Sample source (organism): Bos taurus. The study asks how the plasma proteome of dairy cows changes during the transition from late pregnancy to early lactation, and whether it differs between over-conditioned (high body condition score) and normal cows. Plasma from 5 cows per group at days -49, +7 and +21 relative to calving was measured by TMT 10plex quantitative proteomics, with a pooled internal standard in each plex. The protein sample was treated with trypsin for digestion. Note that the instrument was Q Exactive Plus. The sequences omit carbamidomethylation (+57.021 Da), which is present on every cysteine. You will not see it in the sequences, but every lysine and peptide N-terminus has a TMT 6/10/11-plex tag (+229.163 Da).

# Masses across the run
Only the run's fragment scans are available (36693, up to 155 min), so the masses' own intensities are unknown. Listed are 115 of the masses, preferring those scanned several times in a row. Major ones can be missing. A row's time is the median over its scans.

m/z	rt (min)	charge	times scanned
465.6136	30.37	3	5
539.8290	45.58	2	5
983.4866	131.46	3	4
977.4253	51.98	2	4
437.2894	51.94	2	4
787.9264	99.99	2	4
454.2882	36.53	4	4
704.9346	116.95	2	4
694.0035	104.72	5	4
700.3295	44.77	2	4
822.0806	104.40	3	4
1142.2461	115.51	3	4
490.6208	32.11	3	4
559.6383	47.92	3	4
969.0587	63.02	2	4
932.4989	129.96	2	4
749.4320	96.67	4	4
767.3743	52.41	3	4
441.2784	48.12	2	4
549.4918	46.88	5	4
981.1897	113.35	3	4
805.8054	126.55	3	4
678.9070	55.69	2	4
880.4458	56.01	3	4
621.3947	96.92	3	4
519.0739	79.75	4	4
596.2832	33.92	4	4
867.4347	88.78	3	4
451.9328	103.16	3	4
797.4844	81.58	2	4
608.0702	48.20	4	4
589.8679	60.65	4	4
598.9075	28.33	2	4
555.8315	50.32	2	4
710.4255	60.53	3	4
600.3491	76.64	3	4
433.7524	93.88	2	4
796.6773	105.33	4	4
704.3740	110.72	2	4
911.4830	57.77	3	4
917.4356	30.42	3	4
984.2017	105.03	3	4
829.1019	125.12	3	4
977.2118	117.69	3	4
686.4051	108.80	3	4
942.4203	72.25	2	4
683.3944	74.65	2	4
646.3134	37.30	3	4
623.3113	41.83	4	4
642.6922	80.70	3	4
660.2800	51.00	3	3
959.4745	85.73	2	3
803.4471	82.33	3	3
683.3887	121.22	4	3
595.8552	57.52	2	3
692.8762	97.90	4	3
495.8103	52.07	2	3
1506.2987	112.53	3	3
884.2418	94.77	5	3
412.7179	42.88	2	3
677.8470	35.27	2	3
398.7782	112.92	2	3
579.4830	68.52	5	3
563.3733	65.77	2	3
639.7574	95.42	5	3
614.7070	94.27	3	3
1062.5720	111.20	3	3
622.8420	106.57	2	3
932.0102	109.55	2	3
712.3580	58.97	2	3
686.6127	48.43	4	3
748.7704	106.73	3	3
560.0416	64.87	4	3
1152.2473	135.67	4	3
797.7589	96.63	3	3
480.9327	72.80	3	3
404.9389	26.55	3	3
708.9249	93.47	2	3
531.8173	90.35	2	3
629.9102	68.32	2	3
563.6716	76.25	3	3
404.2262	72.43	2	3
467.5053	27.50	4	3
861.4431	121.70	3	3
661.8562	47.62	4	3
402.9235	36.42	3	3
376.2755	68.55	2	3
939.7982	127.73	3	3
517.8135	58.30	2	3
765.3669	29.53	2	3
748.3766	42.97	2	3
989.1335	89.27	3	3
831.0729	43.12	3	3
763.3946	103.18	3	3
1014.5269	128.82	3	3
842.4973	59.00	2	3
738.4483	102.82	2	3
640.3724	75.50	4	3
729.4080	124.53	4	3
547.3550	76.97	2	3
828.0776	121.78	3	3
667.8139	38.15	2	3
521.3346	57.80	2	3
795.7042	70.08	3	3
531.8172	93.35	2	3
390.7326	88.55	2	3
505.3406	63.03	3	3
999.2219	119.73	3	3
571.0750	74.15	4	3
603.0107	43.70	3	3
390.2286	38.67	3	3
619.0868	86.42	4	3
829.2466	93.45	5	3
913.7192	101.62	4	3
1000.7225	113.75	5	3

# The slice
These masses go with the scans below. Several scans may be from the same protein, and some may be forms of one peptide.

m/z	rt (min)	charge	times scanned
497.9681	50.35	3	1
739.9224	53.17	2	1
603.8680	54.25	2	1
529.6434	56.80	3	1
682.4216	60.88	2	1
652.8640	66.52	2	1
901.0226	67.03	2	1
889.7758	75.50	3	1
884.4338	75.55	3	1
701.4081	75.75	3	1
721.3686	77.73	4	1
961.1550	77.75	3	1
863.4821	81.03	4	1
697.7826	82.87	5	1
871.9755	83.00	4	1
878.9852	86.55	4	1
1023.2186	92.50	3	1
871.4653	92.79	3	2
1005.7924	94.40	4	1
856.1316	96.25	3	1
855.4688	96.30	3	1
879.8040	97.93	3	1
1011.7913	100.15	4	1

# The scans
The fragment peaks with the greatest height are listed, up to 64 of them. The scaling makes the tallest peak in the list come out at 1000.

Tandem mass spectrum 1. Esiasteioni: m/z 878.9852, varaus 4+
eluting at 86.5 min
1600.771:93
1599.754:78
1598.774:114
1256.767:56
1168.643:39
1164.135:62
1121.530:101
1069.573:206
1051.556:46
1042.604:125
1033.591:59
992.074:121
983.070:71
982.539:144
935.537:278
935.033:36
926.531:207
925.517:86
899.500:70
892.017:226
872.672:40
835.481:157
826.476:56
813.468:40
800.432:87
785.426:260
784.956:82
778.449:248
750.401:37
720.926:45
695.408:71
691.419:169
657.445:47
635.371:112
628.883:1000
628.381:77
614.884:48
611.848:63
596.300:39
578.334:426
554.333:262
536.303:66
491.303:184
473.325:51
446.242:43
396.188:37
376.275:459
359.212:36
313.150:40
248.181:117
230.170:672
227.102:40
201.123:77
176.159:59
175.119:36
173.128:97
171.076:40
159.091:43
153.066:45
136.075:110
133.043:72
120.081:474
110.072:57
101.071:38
Interpreted peaks:
m/z 101.071: immonium Q
m/z 120.081: immonium F
m/z 133.043: immonium C(cam)
m/z 173.128: internal SL-28
m/z 201.123: internal SL
m/z 230.170: cleaved tag
m/z 313.150: internal PSQ
m/z 359.212: b1
m/z 376.275: y1
m/z 446.242: b2
m/z 491.303: y2
m/z 578.334: y3
m/z 628.883: b8(2+)
m/z 657.445: internal SLVK
m/z 691.419: y4
m/z 720.926: b10(2+)
m/z 778.449: y5
m/z 784.956: b11(2+)
m/z 800.432: b6
m/z 826.476: b12-18(2+)
m/z 835.481: b12(2+)
m/z 892.017: b13(2+)
m/z 899.500: b7
m/z 925.517: y6
m/z 926.531: b14-18(2+)
m/z 935.537: b14(2+)
m/z 982.539: y7
m/z 983.070: b15-18(2+)
m/z 992.074: b15(2+)
m/z 1033.591: b16-18(2+)
m/z 1042.604: b16(2+)
m/z 1051.556: y8-18
m/z 1069.573: y8
m/z 1164.135: b18-18(2+)
m/z 1168.643: y9
m/z 1256.767: b8
Best match: ESGPSLVKPSQTLSLTCTVSGFSLSDK
Estimated probability: 0.99
Other possibilities: none found
From: a variant or close relative of Ig-like domain-containing protein (A5D7Q2)

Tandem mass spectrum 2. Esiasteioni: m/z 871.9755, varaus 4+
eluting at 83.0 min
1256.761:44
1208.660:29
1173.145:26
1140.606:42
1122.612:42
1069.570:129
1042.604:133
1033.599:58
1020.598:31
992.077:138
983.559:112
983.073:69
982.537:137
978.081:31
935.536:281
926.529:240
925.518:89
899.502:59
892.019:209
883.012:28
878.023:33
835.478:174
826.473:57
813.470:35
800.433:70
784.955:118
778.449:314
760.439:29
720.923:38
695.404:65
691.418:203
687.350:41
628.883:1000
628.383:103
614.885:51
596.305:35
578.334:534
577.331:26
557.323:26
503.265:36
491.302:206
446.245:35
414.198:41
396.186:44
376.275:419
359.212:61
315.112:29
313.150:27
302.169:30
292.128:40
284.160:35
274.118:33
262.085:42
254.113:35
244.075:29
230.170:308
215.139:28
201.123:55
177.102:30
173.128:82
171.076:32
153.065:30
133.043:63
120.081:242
Interpreted peaks:
m/z 120.081: immonium F
m/z 133.043: immonium C(cam)
m/z 173.128: internal SL-28
m/z 201.123: internal SL
m/z 215.139: internal TL
m/z 230.170: cleaved tag
m/z 244.075: internal TC-18
m/z 262.085: internal TC
m/z 274.118: internal SGF-18
m/z 284.160: internal TLS-18
m/z 292.128: internal SGF
m/z 302.169: internal TLS
m/z 313.150: internal PSQ
m/z 359.212: b1
m/z 376.275: y1
m/z 414.198: internal PSQT
m/z 446.245: b2
m/z 491.302: y2
m/z 503.265: b3
m/z 578.334: y3
m/z 628.883: b8(2+)
m/z 687.350: b5
m/z 691.418: y4
m/z 720.923: b10(2+)
m/z 760.439: y5-18
m/z 778.449: y5
m/z 784.955: b11(2+)
m/z 800.433: b6
m/z 826.473: b12-18(2+)
m/z 835.478: b12(2+)
m/z 883.012: b13-18(2+)
m/z 892.019: b13(2+)
m/z 899.502: b7
m/z 925.518: y6
m/z 926.529: b14-18(2+)
m/z 935.536: b14(2+)
m/z 982.537: y7
m/z 983.073: b15-18(2+)
m/z 983.559: b15-17(2+)
m/z 992.077: b15(2+)
m/z 1033.599: b16-18(2+)
m/z 1042.604: b16(2+)
m/z 1069.570: y8
m/z 1122.612: b17(2+)
m/z 1140.606: y9
m/z 1173.145: b18(2+)
m/z 1208.660: b19(2+)
m/z 1256.761: b8
Best match: ESGPSLVKPSQTLSLTCTASGFSLSDK
Estimated probability: 0.99
Other possibilities: none found
From: a variant or close relative of Ig-like domain-containing protein (A5D7Q2)

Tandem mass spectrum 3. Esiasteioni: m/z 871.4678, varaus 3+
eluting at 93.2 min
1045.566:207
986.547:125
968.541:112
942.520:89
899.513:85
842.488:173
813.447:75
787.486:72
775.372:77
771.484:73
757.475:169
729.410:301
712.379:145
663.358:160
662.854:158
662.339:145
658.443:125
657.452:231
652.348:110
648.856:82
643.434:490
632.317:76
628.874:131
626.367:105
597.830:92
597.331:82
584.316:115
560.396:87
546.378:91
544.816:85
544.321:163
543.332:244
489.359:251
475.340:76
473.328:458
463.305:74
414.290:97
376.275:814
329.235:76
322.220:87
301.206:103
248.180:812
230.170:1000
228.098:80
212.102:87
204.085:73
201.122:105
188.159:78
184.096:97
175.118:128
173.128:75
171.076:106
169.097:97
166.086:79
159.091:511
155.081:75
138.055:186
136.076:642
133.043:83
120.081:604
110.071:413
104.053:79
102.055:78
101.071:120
Interpreted peaks:
m/z 102.055: immonium E
m/z 120.081: immonium F
m/z 133.043: immonium C(cam)
m/z 159.091: immonium W
m/z 230.170: cleaved tag
m/z 301.206: b1
m/z 376.275: y1
m/z 414.290: b2
m/z 489.359: y2
m/z 543.332: b3
m/z 729.410: b4
m/z 787.486: y5
m/z 842.488: b5
m/z 899.513: b6
Best match: ALEWLGGICGGGSTSFNPSLK picked at isotope +3
Estimated probability: 0.90
Other possibilities: none found
From: a variant or close relative of Ig-like domain-containing protein (A5D7Q2)

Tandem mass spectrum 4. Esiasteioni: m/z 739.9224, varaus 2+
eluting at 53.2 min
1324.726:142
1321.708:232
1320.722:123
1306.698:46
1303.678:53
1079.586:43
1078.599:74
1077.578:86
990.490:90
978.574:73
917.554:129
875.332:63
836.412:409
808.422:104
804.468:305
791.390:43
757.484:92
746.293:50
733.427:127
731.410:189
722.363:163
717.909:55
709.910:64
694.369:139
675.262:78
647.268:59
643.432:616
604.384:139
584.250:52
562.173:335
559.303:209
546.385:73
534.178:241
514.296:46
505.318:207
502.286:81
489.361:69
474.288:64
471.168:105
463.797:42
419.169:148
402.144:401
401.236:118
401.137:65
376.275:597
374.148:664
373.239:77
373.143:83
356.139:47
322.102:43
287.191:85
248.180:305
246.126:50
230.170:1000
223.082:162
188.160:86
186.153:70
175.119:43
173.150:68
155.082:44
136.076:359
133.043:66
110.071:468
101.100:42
Interpreted peaks:
m/z 136.076: immonium Y
m/z 230.170: cleaved tag
m/z 287.191: b1
m/z 373.239: a2
m/z 376.275: y1
m/z 401.236: b2
m/z 474.288: a3
m/z 489.361: y2
m/z 502.286: b3
m/z 546.385: y3
m/z 559.303: b4
m/z 643.432: y4
m/z 694.369: a5
m/z 722.363: b5
m/z 731.410: precursor-17(2+)
m/z 757.484: y5
m/z 808.422: a6
m/z 836.412: b6
m/z 990.490: b8
m/z 1078.599: y8
Best match: GNTGYNPGLK
Estimated probability: 0.99
Other possibilities: none found
From: a variant or close relative of Ig-like domain-containing protein (A5D7Q2)

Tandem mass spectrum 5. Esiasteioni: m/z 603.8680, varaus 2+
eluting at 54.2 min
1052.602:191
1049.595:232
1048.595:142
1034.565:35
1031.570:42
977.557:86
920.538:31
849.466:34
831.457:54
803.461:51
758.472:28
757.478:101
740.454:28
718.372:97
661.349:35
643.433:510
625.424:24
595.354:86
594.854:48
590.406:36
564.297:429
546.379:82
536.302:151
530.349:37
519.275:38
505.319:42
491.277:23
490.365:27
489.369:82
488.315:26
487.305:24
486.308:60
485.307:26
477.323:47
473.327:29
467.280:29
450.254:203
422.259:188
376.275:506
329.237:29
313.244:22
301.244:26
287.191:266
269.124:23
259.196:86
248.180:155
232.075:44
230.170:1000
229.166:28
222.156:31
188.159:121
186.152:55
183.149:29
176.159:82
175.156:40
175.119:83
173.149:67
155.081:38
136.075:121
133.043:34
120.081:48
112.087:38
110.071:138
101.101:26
Relative to scan 4, the neutral mass is about 272.11 Da lighter. Shared peaks include that scan's b1, y1, y3, y4 and y5. Moved by the same mass: that scan's b5 to 450.254 (b2 here), b6 to 564.297 (b3 here), b8 to 718.372 (b5 here).
Interpreted peaks:
m/z 136.075: immonium Y
m/z 155.081: internal PG
m/z 230.170: cleaved tag
m/z 259.196: a1
m/z 269.124: internal NPG
m/z 287.191: b1
m/z 376.275: y1
m/z 422.259: a2
m/z 450.254: b2
m/z 536.302: a3
m/z 546.379: y3
m/z 564.297: b3
m/z 594.854: precursor-18(2+)
m/z 595.354: precursor-17(2+)
m/z 625.424: y4-18
m/z 643.433: y4
m/z 661.349: b4
m/z 718.372: b5
m/z 740.454: y5-17
m/z 757.478: y5
m/z 803.461: a6
m/z 831.457: b6
m/z 920.538: y6
Best match: GYNPGLK
Estimated probability: 0.99
Other possibilities: none found
From: a variant or close relative of Ig-like domain-containing protein (A5D7Q2)

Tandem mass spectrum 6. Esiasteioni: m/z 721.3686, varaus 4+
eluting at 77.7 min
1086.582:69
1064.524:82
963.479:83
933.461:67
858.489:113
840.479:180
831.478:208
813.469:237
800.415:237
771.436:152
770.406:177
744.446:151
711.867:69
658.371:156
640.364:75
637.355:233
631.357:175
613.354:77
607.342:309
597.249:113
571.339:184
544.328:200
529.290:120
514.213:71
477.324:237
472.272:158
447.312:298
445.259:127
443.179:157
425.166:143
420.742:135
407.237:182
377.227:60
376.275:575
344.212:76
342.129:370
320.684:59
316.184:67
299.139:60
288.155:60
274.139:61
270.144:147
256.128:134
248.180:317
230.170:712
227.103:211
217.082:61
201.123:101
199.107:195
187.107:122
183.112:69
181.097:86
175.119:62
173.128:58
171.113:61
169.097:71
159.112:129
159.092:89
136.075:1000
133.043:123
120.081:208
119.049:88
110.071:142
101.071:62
Interpreted peaks:
m/z 101.071: immonium Q
m/z 133.043: immonium C(cam)
m/z 136.075: immonium Y
m/z 230.170: cleaved tag
m/z 256.128: internal SVS-18
m/z 270.144: internal SLS-18
m/z 274.139: internal SVS
m/z 288.155: internal SLS
m/z 342.129: internal PED
m/z 376.275: y1
m/z 443.179: internal TPED
m/z 445.259: b2
m/z 477.324: y2
m/z 514.213: internal PEDTA
m/z 544.328: b3
m/z 613.354: b4-18
m/z 631.357: b4
m/z 637.355: y3
m/z 744.446: b5
m/z 800.415: y4
m/z 813.469: b6-18
m/z 831.478: b6
m/z 963.479: y5
m/z 1064.524: y6
m/z 1086.582: b9-18
Best match: SQVSLSVSSVTPEDTATYYCTK picked at isotope +1
Estimated probability: 0.99
Other possibilities: none found
From: a variant or close relative of Ig-like domain-containing protein (A5D7Q2)

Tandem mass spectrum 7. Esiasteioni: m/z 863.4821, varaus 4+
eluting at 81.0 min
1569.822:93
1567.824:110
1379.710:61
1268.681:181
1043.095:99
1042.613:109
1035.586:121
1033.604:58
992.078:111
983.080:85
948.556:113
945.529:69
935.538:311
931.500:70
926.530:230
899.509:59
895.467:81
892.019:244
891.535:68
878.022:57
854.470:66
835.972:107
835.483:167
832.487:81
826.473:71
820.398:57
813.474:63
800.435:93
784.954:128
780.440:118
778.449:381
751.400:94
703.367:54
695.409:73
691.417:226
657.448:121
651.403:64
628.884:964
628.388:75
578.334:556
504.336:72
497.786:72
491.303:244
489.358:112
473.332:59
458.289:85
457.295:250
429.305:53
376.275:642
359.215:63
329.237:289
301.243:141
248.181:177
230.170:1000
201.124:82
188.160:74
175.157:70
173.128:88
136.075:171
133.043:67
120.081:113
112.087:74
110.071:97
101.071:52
Interpreted peaks: no assignments
Best match: unassigned

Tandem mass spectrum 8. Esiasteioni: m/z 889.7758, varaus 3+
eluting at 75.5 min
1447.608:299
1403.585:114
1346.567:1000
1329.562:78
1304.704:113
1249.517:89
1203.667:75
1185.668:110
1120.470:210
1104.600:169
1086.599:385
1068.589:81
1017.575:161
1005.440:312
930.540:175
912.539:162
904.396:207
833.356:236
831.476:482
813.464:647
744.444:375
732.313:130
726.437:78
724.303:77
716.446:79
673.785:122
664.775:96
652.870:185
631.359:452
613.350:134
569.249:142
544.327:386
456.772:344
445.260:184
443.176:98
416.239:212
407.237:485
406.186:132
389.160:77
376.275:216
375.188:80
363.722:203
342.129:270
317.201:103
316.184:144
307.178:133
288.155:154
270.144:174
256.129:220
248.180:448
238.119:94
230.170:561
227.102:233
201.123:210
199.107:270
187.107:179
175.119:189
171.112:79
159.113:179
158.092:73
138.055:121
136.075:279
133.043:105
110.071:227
Interpreted peaks:
m/z 133.043: immonium C(cam)
m/z 136.075: immonium Y
m/z 158.092: y1-17
m/z 175.119: y1
m/z 230.170: cleaved tag
m/z 270.144: internal SLS-18
m/z 288.155: internal SLS
m/z 317.201: b1
m/z 342.129: internal PED
m/z 375.188: internal SLSS
m/z 389.160: y3-17
m/z 406.186: y3
m/z 443.176: internal TPED
m/z 445.260: b2
m/z 544.327: b3
m/z 569.249: y4
m/z 613.350: b4-18
m/z 631.359: b4
m/z 716.446: a5
m/z 726.437: b5-18
m/z 732.313: y5
m/z 744.444: b5
m/z 813.464: b6-18
m/z 831.476: b6
m/z 833.356: y6
m/z 904.396: y7
Best match: SQVSLSLSSLTPEDSATYYCAR picked at isotope +3
Estimated probability: 0.98
Other possibilities: none found
From: a variant or close relative of Ig-like domain-containing protein (A5D7Q2)

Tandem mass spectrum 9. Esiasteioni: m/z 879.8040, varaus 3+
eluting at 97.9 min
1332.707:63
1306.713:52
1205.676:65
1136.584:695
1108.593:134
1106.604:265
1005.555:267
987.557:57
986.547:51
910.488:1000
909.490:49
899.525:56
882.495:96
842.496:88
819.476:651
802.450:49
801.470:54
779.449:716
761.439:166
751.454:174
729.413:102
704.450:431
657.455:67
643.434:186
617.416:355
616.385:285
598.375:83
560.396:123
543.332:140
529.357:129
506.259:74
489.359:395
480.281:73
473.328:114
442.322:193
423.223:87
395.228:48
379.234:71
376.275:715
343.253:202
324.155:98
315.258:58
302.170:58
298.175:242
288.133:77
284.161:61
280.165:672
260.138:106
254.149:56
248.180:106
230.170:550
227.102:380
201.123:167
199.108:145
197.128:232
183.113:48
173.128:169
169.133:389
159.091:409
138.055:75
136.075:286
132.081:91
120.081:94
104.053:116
Relative to scan 4, this peptide measures about 1158.56 Da heavier. The peaks in common include scan 4's y1, y2 and y4.
Interpreted peaks:
m/z 136.075: immonium Y
m/z 159.091: immonium W
m/z 230.170: cleaved tag
m/z 376.275: y1
m/z 489.359: y2
m/z 529.357: y3-17
m/z 543.332: b3
m/z 643.434: y4
m/z 729.413: b4
m/z 842.496: b5
m/z 899.525: b6
m/z 986.547: b7
m/z 987.557: b7 13C
Best match: ALEWIGSIDSSGNTGYNPGLK
Estimated probability: 0.90
Other possibilities: none found
From: a variant or close relative of Ig-like domain-containing protein (A5D7Q2)

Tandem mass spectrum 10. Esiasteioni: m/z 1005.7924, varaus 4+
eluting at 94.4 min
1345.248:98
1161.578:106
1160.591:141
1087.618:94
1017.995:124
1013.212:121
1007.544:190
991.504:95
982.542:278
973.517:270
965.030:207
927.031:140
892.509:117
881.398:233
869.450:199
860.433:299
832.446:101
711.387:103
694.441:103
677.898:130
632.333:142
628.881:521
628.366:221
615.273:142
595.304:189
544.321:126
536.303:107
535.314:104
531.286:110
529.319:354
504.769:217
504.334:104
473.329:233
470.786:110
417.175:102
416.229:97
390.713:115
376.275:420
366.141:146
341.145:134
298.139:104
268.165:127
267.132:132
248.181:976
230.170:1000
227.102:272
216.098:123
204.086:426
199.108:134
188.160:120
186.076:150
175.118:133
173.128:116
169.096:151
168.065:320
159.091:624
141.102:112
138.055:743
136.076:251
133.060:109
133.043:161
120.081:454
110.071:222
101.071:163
Interpreted peaks:
m/z 101.071: immonium Q
m/z 120.081: immonium F
m/z 133.043: immonium C(cam)
m/z 136.076: immonium Y
m/z 159.091: immonium W
m/z 175.118: y1
m/z 230.170: cleaved tag
m/z 628.881: b8(2+)
m/z 927.031: b14-17(2+)
m/z 1017.995: y18(2+)
Best match: ESGPSLVKPSQTLSLTCTVSGFSLSSYAVDWVR picked at isotope +3
Estimated probability: 0.35
Other possibilities: DPTM[+15.9949]KLWCAAGVNLSGWKLSEDGPGNGVK (prob. 0.15)
From: a variant or close relative of Ig-like domain-containing protein (A5D7Q2), if the peptide is right

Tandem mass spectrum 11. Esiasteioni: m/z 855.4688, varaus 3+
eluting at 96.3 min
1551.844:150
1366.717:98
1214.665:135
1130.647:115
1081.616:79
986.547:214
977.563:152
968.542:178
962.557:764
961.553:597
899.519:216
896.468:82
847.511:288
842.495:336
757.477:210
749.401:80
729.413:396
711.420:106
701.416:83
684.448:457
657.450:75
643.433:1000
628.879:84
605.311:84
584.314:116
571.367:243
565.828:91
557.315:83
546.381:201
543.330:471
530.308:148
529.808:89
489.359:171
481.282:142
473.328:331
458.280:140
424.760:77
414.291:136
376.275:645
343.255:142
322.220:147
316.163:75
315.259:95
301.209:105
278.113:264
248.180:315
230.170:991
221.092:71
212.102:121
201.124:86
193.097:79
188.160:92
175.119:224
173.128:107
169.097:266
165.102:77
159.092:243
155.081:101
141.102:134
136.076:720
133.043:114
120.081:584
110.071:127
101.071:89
Against scan 5, this peptide measures about 1357.66 Da heavier. Recurring here: scan 5's y1, y3, y4 and y5.
Interpreted peaks:
m/z 136.076: immonium Y
m/z 159.092: immonium W
m/z 230.170: cleaved tag
m/z 301.209: b1
m/z 322.220: y4(2+)
m/z 376.275: y1
m/z 414.291: b2
m/z 489.359: y2
m/z 543.330: b3
m/z 546.381: y3
m/z 643.433: y4
m/z 701.416: a4
m/z 729.413: b4
m/z 757.477: y5
m/z 842.495: b5
m/z 899.519: b6
m/z 977.563: y7
Best match: ALEWLGGIDTGGSTGYNPGLK
Estimated probability: 0.90
Other possibilities: none found
From: a variant or close relative of Ig-like domain-containing protein (A5D7Q2)

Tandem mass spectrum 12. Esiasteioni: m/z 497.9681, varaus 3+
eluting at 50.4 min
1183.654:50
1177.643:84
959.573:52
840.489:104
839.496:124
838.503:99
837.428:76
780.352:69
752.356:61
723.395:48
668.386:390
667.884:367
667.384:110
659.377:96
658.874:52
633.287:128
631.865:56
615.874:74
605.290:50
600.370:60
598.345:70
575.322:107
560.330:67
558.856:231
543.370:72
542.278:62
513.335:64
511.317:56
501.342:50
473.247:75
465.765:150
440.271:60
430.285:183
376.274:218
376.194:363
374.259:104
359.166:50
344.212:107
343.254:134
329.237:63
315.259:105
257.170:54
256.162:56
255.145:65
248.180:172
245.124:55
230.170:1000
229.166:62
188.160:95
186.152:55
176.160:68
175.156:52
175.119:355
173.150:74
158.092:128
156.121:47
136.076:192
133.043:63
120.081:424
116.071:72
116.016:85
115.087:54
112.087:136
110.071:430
Interpreted peaks:
m/z 112.087: immonium R-17
m/z 158.092: y1-17
m/z 175.119: y1
m/z 230.170: cleaved tag
m/z 245.124: y2-17
m/z 315.259: a1
m/z 343.254: b1
m/z 359.166: y3-17
m/z 376.194: y3
m/z 430.285: b2
m/z 501.342: b5(2+)
m/z 543.370: b3
m/z 558.856: b6(2+)
m/z 575.322: y8(2+)
m/z 615.874: b7(2+)
Best match: LSITKDNSR
Estimated probability: 0.99
Other possibilities: none found
From: a variant or close relative of Ig-like domain-containing protein (A5D7Q2)

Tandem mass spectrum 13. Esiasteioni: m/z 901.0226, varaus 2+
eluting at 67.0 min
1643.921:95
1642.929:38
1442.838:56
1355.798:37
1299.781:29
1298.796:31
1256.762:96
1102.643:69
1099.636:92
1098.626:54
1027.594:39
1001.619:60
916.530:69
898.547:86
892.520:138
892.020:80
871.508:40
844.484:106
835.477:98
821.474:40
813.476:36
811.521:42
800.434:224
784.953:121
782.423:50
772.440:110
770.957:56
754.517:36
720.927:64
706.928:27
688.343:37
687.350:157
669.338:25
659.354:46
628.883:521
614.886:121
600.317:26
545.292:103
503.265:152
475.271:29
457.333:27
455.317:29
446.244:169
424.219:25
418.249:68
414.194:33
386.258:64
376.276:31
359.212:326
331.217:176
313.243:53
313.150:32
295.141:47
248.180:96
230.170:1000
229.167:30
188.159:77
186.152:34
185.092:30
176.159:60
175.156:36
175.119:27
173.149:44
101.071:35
Compared with scan 2, the neutral mass is about 1683.84 Da lighter. Shared peaks include scan 2's b3, b5, b6, b8, b8(2+), b10(2+), b11(2+) and b12(2+).
Interpreted peaks:
m/z 101.071: immonium Q
m/z 185.092: internal PS
m/z 230.170: cleaved tag
m/z 295.141: internal PSQ-18
m/z 313.150: internal PSQ
m/z 331.217: a1
m/z 359.212: b1
m/z 418.249: a2
m/z 446.244: b2
m/z 455.317: internal KP
m/z 457.333: internal VK
m/z 475.271: a3
m/z 503.265: b3
m/z 545.292: y5
m/z 600.317: b4
m/z 628.883: b8(2+)
m/z 659.354: a5
m/z 669.338: b5-18
m/z 687.350: b5
m/z 720.927: b10(2+)
m/z 772.440: a6
m/z 782.423: b6-18
m/z 784.953: b11(2+)
m/z 800.434: b6
m/z 835.477: b12(2+)
m/z 892.020: precursor-18(2+)
m/z 892.520: precursor-17(2+)
m/z 1001.619: y7
m/z 1256.762: b8
m/z 1298.796: y10
m/z 1355.798: y11
m/z 1442.838: y12
Best match: ESGPSLVKPSQTL
Estimated probability: 0.99
Other possibilities: none found
From: Ig-like domain-containing protein (A5D7Q2)

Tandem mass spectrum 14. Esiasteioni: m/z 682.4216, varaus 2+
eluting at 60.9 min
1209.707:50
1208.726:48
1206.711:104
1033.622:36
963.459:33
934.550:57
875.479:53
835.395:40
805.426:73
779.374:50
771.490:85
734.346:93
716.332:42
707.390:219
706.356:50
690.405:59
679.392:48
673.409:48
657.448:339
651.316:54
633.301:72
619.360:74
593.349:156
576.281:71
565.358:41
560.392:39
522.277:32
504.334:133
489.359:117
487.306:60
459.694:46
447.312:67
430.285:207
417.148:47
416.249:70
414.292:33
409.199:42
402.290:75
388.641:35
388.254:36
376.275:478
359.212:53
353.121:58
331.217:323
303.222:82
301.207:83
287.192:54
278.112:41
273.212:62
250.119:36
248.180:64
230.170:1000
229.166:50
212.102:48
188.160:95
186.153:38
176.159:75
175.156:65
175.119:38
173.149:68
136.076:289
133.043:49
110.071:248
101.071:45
Interpreted peaks:
m/z 136.076: immonium Y
m/z 212.102: internal NP
m/z 230.170: cleaved tag
m/z 250.119: internal YN-28
m/z 278.112: internal YN
m/z 303.222: a1
m/z 331.217: b1
m/z 376.275: y1
m/z 402.290: a2
m/z 430.285: b2
m/z 489.359: y2
m/z 560.392: y3
m/z 565.358: a3
m/z 593.349: b3
m/z 657.448: y4
m/z 673.409: precursor-18(2+)
m/z 679.392: a4
m/z 707.390: b4
m/z 771.490: y5
m/z 875.479: b6
m/z 934.550: y6
m/z 1033.622: y7
Best match: TVYNPALK
Estimated probability: 0.99
Other possibilities: none found
From: a variant or close relative of Ig-like domain-containing protein (A5D7Q2)

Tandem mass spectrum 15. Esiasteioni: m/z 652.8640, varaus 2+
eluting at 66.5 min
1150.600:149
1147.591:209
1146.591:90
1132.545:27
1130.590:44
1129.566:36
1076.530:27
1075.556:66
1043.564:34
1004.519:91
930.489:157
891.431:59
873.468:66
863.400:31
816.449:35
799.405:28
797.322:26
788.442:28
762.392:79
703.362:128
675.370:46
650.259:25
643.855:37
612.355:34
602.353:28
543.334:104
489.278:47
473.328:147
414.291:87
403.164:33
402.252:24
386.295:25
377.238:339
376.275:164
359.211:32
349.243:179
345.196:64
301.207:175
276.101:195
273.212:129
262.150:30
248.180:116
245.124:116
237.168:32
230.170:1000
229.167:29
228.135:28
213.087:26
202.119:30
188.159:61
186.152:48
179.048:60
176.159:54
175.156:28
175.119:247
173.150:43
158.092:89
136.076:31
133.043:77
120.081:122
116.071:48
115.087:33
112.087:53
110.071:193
Interpreted peaks:
m/z 112.087: immonium R-17
m/z 133.043: immonium C(cam)
m/z 158.092: y1-17
m/z 175.119: y1
m/z 228.135: internal LGG
m/z 230.170: cleaved tag
m/z 245.124: y2-17
m/z 262.150: y2
m/z 273.212: a1
m/z 301.207: b1
m/z 386.295: a2
m/z 403.164: internal LEC
m/z 414.291: b2
m/z 489.278: y5
m/z 543.334: b3
m/z 643.855: precursor-18(2+)
m/z 675.370: a4
m/z 703.362: b4
m/z 762.392: y7
m/z 816.449: b5
m/z 873.468: b6
m/z 891.431: y8
m/z 930.489: b7
m/z 1004.519: y9
m/z 1043.564: b8
Best match: ALECLGGISR
Estimated probability: 0.99
Other possibilities: none found
From: a variant or close relative of Ig-like domain-containing protein (A5D7Q2)

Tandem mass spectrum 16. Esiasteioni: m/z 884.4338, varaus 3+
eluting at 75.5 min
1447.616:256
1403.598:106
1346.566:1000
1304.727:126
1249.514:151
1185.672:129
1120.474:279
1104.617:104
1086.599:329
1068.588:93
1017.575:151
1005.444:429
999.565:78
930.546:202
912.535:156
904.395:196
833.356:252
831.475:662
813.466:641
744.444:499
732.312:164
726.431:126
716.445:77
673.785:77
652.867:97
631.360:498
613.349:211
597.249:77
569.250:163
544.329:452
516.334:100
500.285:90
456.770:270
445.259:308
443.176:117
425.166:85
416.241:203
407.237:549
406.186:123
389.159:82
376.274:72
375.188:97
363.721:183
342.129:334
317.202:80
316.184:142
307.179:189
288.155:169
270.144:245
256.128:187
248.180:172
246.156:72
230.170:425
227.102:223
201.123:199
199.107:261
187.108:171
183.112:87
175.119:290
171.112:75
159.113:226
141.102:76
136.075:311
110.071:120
Interpreted peaks:
m/z 136.075: immonium Y
m/z 159.113: internal VS-28
m/z 171.112: internal TP-28
m/z 175.119: y1
m/z 183.112: internal SL-18
m/z 187.108: internal VS
m/z 199.107: internal TP
m/z 201.123: internal SL
m/z 227.102: internal PE
m/z 230.170: cleaved tag
m/z 246.156: y2
m/z 270.144: internal SLS-18
m/z 288.155: internal SLS
m/z 317.202: b1
m/z 342.129: internal PED
m/z 375.188: internal SSVT
m/z 389.159: y3-17
m/z 406.186: y3
m/z 443.176: internal TPED
m/z 445.259: b2
m/z 516.334: a3
m/z 544.329: b3
m/z 569.250: y4
m/z 613.349: b4-18
m/z 631.360: b4
m/z 673.785: y11(2+)
m/z 716.445: a5
m/z 726.431: b5-18
m/z 732.312: y5
m/z 744.444: b5
m/z 813.466: b6-18
m/z 831.475: b6
m/z 833.356: y6
m/z 904.395: y7
m/z 912.535: b7-18
m/z 930.546: b7
m/z 999.565: b8-18
m/z 1005.444: y8
m/z 1017.575: b8
m/z 1086.599: b9-18
m/z 1104.617: b9
m/z 1120.474: y9
m/z 1185.672: b10-18
m/z 1249.514: y10
m/z 1304.727: b11
m/z 1346.566: y11
m/z 1447.616: y12
Best match: SQVSLSVSSVTPEDTATYYCAR picked at isotope +1
Estimated probability: 0.99
Other possibilities: none found
From: a variant or close relative of Ig-like domain-containing protein (A5D7Q2)

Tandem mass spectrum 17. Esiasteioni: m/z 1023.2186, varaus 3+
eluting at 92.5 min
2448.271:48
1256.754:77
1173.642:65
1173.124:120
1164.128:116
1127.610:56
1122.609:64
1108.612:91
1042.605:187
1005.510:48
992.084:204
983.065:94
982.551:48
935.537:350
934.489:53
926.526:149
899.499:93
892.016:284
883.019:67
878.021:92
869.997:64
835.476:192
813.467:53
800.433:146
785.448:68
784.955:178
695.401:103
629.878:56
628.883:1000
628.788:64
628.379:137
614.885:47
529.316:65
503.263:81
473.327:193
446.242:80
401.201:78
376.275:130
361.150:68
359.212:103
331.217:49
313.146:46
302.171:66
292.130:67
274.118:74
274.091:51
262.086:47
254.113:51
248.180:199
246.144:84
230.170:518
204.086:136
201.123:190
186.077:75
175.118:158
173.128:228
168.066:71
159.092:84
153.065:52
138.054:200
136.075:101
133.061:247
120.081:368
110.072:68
Against scan 13, the neutral mass is about 1266.60 Da heavier. Recurring here: scan 13's b1, b2, b3, b6, b8, b8(2+), b11(2+) and b12(2+).
Interpreted peaks:
m/z 120.081: immonium F
m/z 133.061: y1
m/z 173.128: internal SL-28
m/z 201.123: internal SL
m/z 230.170: cleaved tag
m/z 246.144: y2
m/z 262.086: internal TC
m/z 274.118: internal SGF-18
m/z 292.130: internal SGF
m/z 302.171: internal TLS
m/z 331.217: a1
m/z 359.212: b1
m/z 361.150: internal CTV
m/z 446.242: b2
m/z 503.263: b3
m/z 628.883: b8(2+)
m/z 784.955: b11(2+)
m/z 800.433: b6
m/z 835.476: b12(2+)
m/z 883.019: b13-18(2+)
m/z 892.016: b13(2+)
m/z 899.499: b7
m/z 926.526: b14-18(2+)
m/z 935.537: b14(2+)
m/z 983.065: b15-18(2+)
m/z 992.084: b15(2+)
m/z 1042.605: b16(2+)
m/z 1122.609: b17(2+)
m/z 1164.128: b18-18(2+)
m/z 1173.124: b18(2+)
m/z 1256.754: b8
Best match: ESGPSLVKPSQTLSLTCTVSGFSLN
Estimated probability: 0.99
Other possibilities: none found
From: a variant or close relative of Ig-like domain-containing protein (A5D7Q2)

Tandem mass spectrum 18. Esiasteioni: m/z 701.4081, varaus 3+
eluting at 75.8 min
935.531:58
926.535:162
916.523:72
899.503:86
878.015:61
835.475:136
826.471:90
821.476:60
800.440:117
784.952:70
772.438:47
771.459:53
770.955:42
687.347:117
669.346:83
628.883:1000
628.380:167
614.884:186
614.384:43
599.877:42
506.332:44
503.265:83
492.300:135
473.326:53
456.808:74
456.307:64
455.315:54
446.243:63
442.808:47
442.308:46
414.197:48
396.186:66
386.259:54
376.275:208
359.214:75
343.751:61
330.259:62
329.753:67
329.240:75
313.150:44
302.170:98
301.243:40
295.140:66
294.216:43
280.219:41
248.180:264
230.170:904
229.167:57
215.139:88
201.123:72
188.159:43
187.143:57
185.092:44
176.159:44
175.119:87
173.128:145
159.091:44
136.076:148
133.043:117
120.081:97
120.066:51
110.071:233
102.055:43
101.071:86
Against scan 13, the neutral mass is about 301.17 Da heavier. Recurring here: scan 13's b1, b2, b3, b5, b6, b8(2+), b11(2+) and b12(2+).
Interpreted peaks:
m/z 101.071: immonium Q
m/z 102.055: y1-18
m/z 120.066: y1
m/z 215.139: y2-18
m/z 230.170: cleaved tag
m/z 295.140: internal PSQ-18
m/z 302.170: y3-18
m/z 313.150: internal PSQ
m/z 359.214: b1
m/z 414.197: internal PSQT
m/z 446.243: b2
m/z 503.265: b3
m/z 628.883: b8(2+)
m/z 669.346: b5-18
m/z 687.347: b5
m/z 772.438: a6
m/z 784.952: b11(2+)
m/z 800.440: b6
m/z 826.471: b12-18(2+)
m/z 835.475: b12(2+)
m/z 899.503: b7
m/z 926.535: b14-18(2+)
m/z 935.531: b14(2+)
Best match: ESGPSLVKPSQTLSLT
Estimated probability: 0.99
Other possibilities: none found
From: Ig-like domain-containing protein (A5D7Q2)

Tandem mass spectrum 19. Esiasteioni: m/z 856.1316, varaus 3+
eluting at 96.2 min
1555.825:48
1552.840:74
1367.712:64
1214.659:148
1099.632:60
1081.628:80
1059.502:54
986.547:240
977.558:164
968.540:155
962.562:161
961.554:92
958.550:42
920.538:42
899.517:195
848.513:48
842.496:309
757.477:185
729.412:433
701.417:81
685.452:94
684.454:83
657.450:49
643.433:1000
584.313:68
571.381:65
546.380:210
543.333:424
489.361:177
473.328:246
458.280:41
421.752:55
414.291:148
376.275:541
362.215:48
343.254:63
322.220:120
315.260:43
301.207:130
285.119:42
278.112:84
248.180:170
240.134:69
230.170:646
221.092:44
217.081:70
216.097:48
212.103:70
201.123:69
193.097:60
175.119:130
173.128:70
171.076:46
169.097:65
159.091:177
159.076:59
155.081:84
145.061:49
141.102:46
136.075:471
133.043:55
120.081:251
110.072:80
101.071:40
Interpreted peaks:
m/z 136.075: immonium Y
m/z 145.061: internal GS
m/z 155.081: internal PG
m/z 159.076: internal TG
m/z 159.091: immonium W
m/z 193.097: internal GY-28
m/z 212.103: internal NP
m/z 216.097: internal TGG
m/z 217.081: internal DT
m/z 221.092: internal GY
m/z 230.170: cleaved tag
m/z 278.112: internal YN
m/z 301.207: b1
m/z 322.220: y4(2+)
m/z 376.275: y1
m/z 414.291: b2
m/z 489.361: y2
m/z 543.333: b3
m/z 546.380: y3
m/z 643.433: y4
m/z 701.417: a4
m/z 729.412: b4
m/z 757.477: y5
m/z 842.496: b5
m/z 899.517: b6
m/z 920.538: y6
m/z 977.558: y7
Best match: ALEWLGGIDTGGSTGYNPGLK picked at isotope +2
Estimated probability: 0.99
Other possibilities: none found
From: a variant or close relative of Ig-like domain-containing protein (A5D7Q2)

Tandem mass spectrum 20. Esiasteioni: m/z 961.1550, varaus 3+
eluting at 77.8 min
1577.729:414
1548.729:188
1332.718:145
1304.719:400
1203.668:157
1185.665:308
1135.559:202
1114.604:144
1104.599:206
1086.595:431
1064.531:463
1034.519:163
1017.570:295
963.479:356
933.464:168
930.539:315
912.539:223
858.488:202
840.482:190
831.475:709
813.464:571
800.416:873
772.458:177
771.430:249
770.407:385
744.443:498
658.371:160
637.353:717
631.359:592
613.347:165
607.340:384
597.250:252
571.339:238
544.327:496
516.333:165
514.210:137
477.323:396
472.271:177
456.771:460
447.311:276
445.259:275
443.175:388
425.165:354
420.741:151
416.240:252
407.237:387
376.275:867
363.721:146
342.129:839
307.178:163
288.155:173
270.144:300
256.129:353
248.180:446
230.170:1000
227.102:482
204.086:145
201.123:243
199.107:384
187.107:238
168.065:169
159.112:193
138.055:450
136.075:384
Interpreted peaks:
m/z 136.075: immonium Y
m/z 159.112: internal VS-28
m/z 187.107: internal VS
m/z 199.107: internal TP
m/z 201.123: internal SL
m/z 227.102: internal PE
m/z 230.170: cleaved tag
m/z 270.144: internal SLS-18
m/z 288.155: internal SLS
m/z 342.129: internal PED
m/z 376.275: y1
m/z 443.175: internal TPED
m/z 445.259: b2
m/z 477.323: y2
m/z 514.210: internal PEDTA
m/z 516.333: a3
m/z 544.327: b3
m/z 613.347: b4-18
m/z 631.359: b4
m/z 637.353: y3
m/z 744.443: b5
m/z 800.416: y4
m/z 813.464: b6-18
m/z 831.475: b6
m/z 912.539: b7-18
m/z 930.539: b7
m/z 963.479: y5
m/z 1017.570: b8
m/z 1064.531: y6
m/z 1086.595: b9-18
m/z 1104.599: b9
m/z 1135.559: y7
m/z 1185.665: b10-18
m/z 1203.668: b10
m/z 1304.719: b11
m/z 1577.729: y11
Best match: SQVSLSVSSVTPEDTATYYCTK
Estimated probability: 0.99
Other possibilities: none found
From: a variant or close relative of Ig-like domain-containing protein (A5D7Q2)

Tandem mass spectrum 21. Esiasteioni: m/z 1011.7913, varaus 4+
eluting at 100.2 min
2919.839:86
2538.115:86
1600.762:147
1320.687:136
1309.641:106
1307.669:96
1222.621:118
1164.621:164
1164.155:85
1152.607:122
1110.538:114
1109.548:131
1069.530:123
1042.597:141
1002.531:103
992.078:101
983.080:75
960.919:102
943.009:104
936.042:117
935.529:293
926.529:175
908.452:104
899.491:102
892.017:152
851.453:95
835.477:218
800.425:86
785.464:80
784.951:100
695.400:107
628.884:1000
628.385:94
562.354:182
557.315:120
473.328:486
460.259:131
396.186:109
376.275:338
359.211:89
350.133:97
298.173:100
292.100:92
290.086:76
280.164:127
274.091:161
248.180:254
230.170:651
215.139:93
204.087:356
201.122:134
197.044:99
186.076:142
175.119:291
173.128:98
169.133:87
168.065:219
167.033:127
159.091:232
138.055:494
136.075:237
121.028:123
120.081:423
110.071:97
Relative to scan 18, the neutral mass is about 1941.93 Da heavier. Shared peaks include that scan's b1, b6, b7, b8(2+), b11(2+), b12(2+) and b14(2+).
Interpreted peaks:
m/z 120.081: immonium F
m/z 136.075: immonium Y
m/z 159.091: immonium W
m/z 173.128: internal SL-28
m/z 175.119: y1
m/z 201.122: internal SL
m/z 215.139: internal TL
m/z 230.170: cleaved tag
m/z 280.164: internal PSL-18
m/z 298.173: internal PSL
m/z 359.211: b1
m/z 460.259: y3
m/z 628.884: b8(2+)
m/z 784.951: b11(2+)
m/z 800.425: b6
m/z 835.477: b12(2+)
m/z 892.017: b13(2+)
m/z 899.491: b7
m/z 908.452: y7
m/z 926.529: b14-18(2+)
m/z 935.529: b14(2+)
m/z 983.080: b15-18(2+)
m/z 992.078: b15(2+)
m/z 1042.597: b16(2+)
m/z 1109.548: y9
m/z 1164.155: b18-18(2+)
m/z 1164.621: b18-17(2+)
m/z 1222.621: y10
m/z 1309.641: y11
m/z 1600.762: y14
Best match: ESGPSLVKPSQTLSLTCTVSGFSLSNYDVAWVR
Estimated probability: 0.90
Other possibilities: none found
From: a variant or close relative of Ig-like domain-containing protein (A5D7Q2)

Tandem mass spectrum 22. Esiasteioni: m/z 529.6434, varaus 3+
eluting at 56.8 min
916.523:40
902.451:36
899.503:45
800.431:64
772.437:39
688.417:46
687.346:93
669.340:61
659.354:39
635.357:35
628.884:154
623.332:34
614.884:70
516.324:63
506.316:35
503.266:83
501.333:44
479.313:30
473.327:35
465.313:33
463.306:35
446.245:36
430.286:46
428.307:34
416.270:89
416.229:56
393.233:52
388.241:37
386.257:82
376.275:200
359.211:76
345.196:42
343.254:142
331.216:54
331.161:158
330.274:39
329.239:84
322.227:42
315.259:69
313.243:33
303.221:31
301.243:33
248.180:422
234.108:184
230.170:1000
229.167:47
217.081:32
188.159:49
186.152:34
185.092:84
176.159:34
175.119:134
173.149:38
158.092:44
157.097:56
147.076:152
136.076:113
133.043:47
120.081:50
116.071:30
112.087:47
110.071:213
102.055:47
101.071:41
Relative to scan 13, this peptide measures about 214.12 Da lighter. The peaks in common include scan 13's b1, b2, b3, b5, b6 and b8(2+). Moved by the same mass: that scan's y5 to 331.161 (y3 here).
Interpreted peaks:
m/z 101.071: immonium Q
m/z 102.055: immonium E
m/z 147.076: y1
m/z 217.081: y2-17
m/z 230.170: cleaved tag
m/z 234.108: y2
m/z 331.161: y3
m/z 331.216: a1
m/z 359.211: b1
m/z 446.245: b2
m/z 503.266: b3
m/z 628.884: b8(2+)
m/z 659.354: a5
m/z 669.340: b5-18
m/z 687.346: b5
m/z 688.417: y4
m/z 772.437: a6
m/z 800.431: b6
m/z 899.503: b7
Best match: ESGPSLVKPSQ
Estimated probability: 0.99
Other possibilities: none found
From: Ig-like domain-containing protein (A5D7Q2)

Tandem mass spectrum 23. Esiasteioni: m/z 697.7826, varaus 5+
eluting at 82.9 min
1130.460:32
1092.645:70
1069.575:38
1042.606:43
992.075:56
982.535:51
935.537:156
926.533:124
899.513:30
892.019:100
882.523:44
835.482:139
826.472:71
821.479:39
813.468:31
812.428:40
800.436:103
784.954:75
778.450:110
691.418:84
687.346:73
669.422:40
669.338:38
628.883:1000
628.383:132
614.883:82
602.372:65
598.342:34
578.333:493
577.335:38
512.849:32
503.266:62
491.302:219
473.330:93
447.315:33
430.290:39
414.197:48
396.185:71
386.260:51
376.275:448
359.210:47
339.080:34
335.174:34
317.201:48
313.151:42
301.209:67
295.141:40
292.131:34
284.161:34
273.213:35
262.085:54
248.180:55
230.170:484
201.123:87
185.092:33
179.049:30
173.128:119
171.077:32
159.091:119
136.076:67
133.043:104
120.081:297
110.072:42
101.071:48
The same neutral mass as scan 2, at another charge and at about the same time. Shared peaks include scan 2's b16(2+), y1, y2, y3, y4, y5, y7 and y8.
Interpreted peaks:
m/z 101.071: immonium Q
m/z 120.081: immonium F
m/z 133.043: immonium C(cam)
m/z 173.128: internal SL-28
m/z 185.092: internal PS
m/z 201.123: internal SL
m/z 230.170: cleaved tag
m/z 262.085: internal TC
m/z 292.131: internal SGF
m/z 295.141: internal PSQ-18
m/z 313.151: internal PSQ
m/z 359.210: b1
m/z 376.275: y1
m/z 414.197: internal PSQT
m/z 491.302: y2
m/z 503.266: b3
m/z 578.333: y3
m/z 628.883: b8(2+)
m/z 669.338: b5-18
m/z 687.346: b5
m/z 691.418: y4
m/z 778.450: y5
m/z 784.954: b11(2+)
m/z 800.436: b6
m/z 826.472: b12-18(2+)
m/z 835.482: b12(2+)
m/z 892.019: b13(2+)
m/z 899.513: b7
m/z 926.533: b14-18(2+)
m/z 935.537: b14(2+)
m/z 982.535: y7
m/z 992.075: b15(2+)
m/z 1042.606: b16(2+)
m/z 1069.575: y8
Best match: ESGPSLVKPSQTLSLTCTASGFSLSDK
Estimated probability: 0.99
Other possibilities: none found
From: a variant or close relative of Ig-like domain-containing protein (A5D7Q2)

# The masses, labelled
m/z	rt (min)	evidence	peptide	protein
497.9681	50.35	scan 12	LSITKDNSR	a variant or close relative of Ig-like domain-containing protein (A5D7Q2)
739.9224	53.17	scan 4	GNTGYNPGLK	a variant or close relative of Ig-like domain-containing protein (A5D7Q2)
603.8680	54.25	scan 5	GYNPGLK	a variant or close relative of Ig-like domain-containing protein (A5D7Q2)
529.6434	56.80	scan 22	ESGPSLVKPSQ	Ig-like domain-containing protein (A5D7Q2)
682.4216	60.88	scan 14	TVYNPALK	a variant or close relative of Ig-like domain-containing protein (A5D7Q2)
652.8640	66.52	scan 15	ALECLGGISR	a variant or close relative of Ig-like domain-containing protein (A5D7Q2)
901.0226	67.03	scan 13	ESGPSLVKPSQTL	Ig-like domain-containing protein (A5D7Q2)
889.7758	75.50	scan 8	SQVSLSLSSLTPEDSATYYCAR picked at isotope +3	a variant or close relative of Ig-like domain-containing protein (A5D7Q2)
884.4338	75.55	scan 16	SQVSLSVSSVTPEDTATYYCAR picked at isotope +1	a variant or close relative of Ig-like domain-containing protein (A5D7Q2)
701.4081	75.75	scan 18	ESGPSLVKPSQTLSLT	Ig-like domain-containing protein (A5D7Q2)
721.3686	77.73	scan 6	SQVSLSVSSVTPEDTATYYCTK picked at isotope +1	a variant or close relative of Ig-like domain-containing protein (A5D7Q2)
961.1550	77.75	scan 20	SQVSLSVSSVTPEDTATYYCTK	a variant or close relative of Ig-like domain-containing protein (A5D7Q2)
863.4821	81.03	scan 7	not assigned	-
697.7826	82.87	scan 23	ESGPSLVKPSQTLSLTCTASGFSLSDK	a variant or close relative of Ig-like domain-containing protein (A5D7Q2)
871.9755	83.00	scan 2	ESGPSLVKPSQTLSLTCTASGFSLSDK	a variant or close relative of Ig-like domain-containing protein (A5D7Q2)
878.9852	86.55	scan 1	ESGPSLVKPSQTLSLTCTVSGFSLSDK	a variant or close relative of Ig-like domain-containing protein (A5D7Q2)
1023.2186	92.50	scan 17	ESGPSLVKPSQTLSLTCTVSGFSLN	a variant or close relative of Ig-like domain-containing protein (A5D7Q2)
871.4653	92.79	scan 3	ALEWLGGICGGGSTSFNPSLK picked at isotope +3	a variant or close relative of Ig-like domain-containing protein (A5D7Q2)
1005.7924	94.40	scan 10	ESGPSLVKPSQTLSLTCTVSGFSLSSYAVDWVR picked at isotope +3 (only a guess)	a variant or close relative of Ig-like domain-containing protein (A5D7Q2), if the peptide is right
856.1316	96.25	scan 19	ALEWLGGIDTGGSTGYNPGLK picked at isotope +2	a variant or close relative of Ig-like domain-containing protein (A5D7Q2)
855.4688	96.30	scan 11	ALEWLGGIDTGGSTGYNPGLK	a variant or close relative of Ig-like domain-containing protein (A5D7Q2)
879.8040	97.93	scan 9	ALEWIGSIDSSGNTGYNPGLK	a variant or close relative of Ig-like domain-containing protein (A5D7Q2)
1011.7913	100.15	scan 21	ESGPSLVKPSQTLSLTCTVSGFSLSNYDVAWVR	a variant or close relative of Ig-like domain-containing protein (A5D7Q2)

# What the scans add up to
- Scans 1, 2, 3, 4, 5, 6, 8, 9, 11, 12, 13, 14, 15, 16, 17, 18, 19, 20, 21, 22 and 23: 18 peptides of Ig-like domain-containing protein (A5D7Q2) or of its close relatives. Scan 10 may belong here too.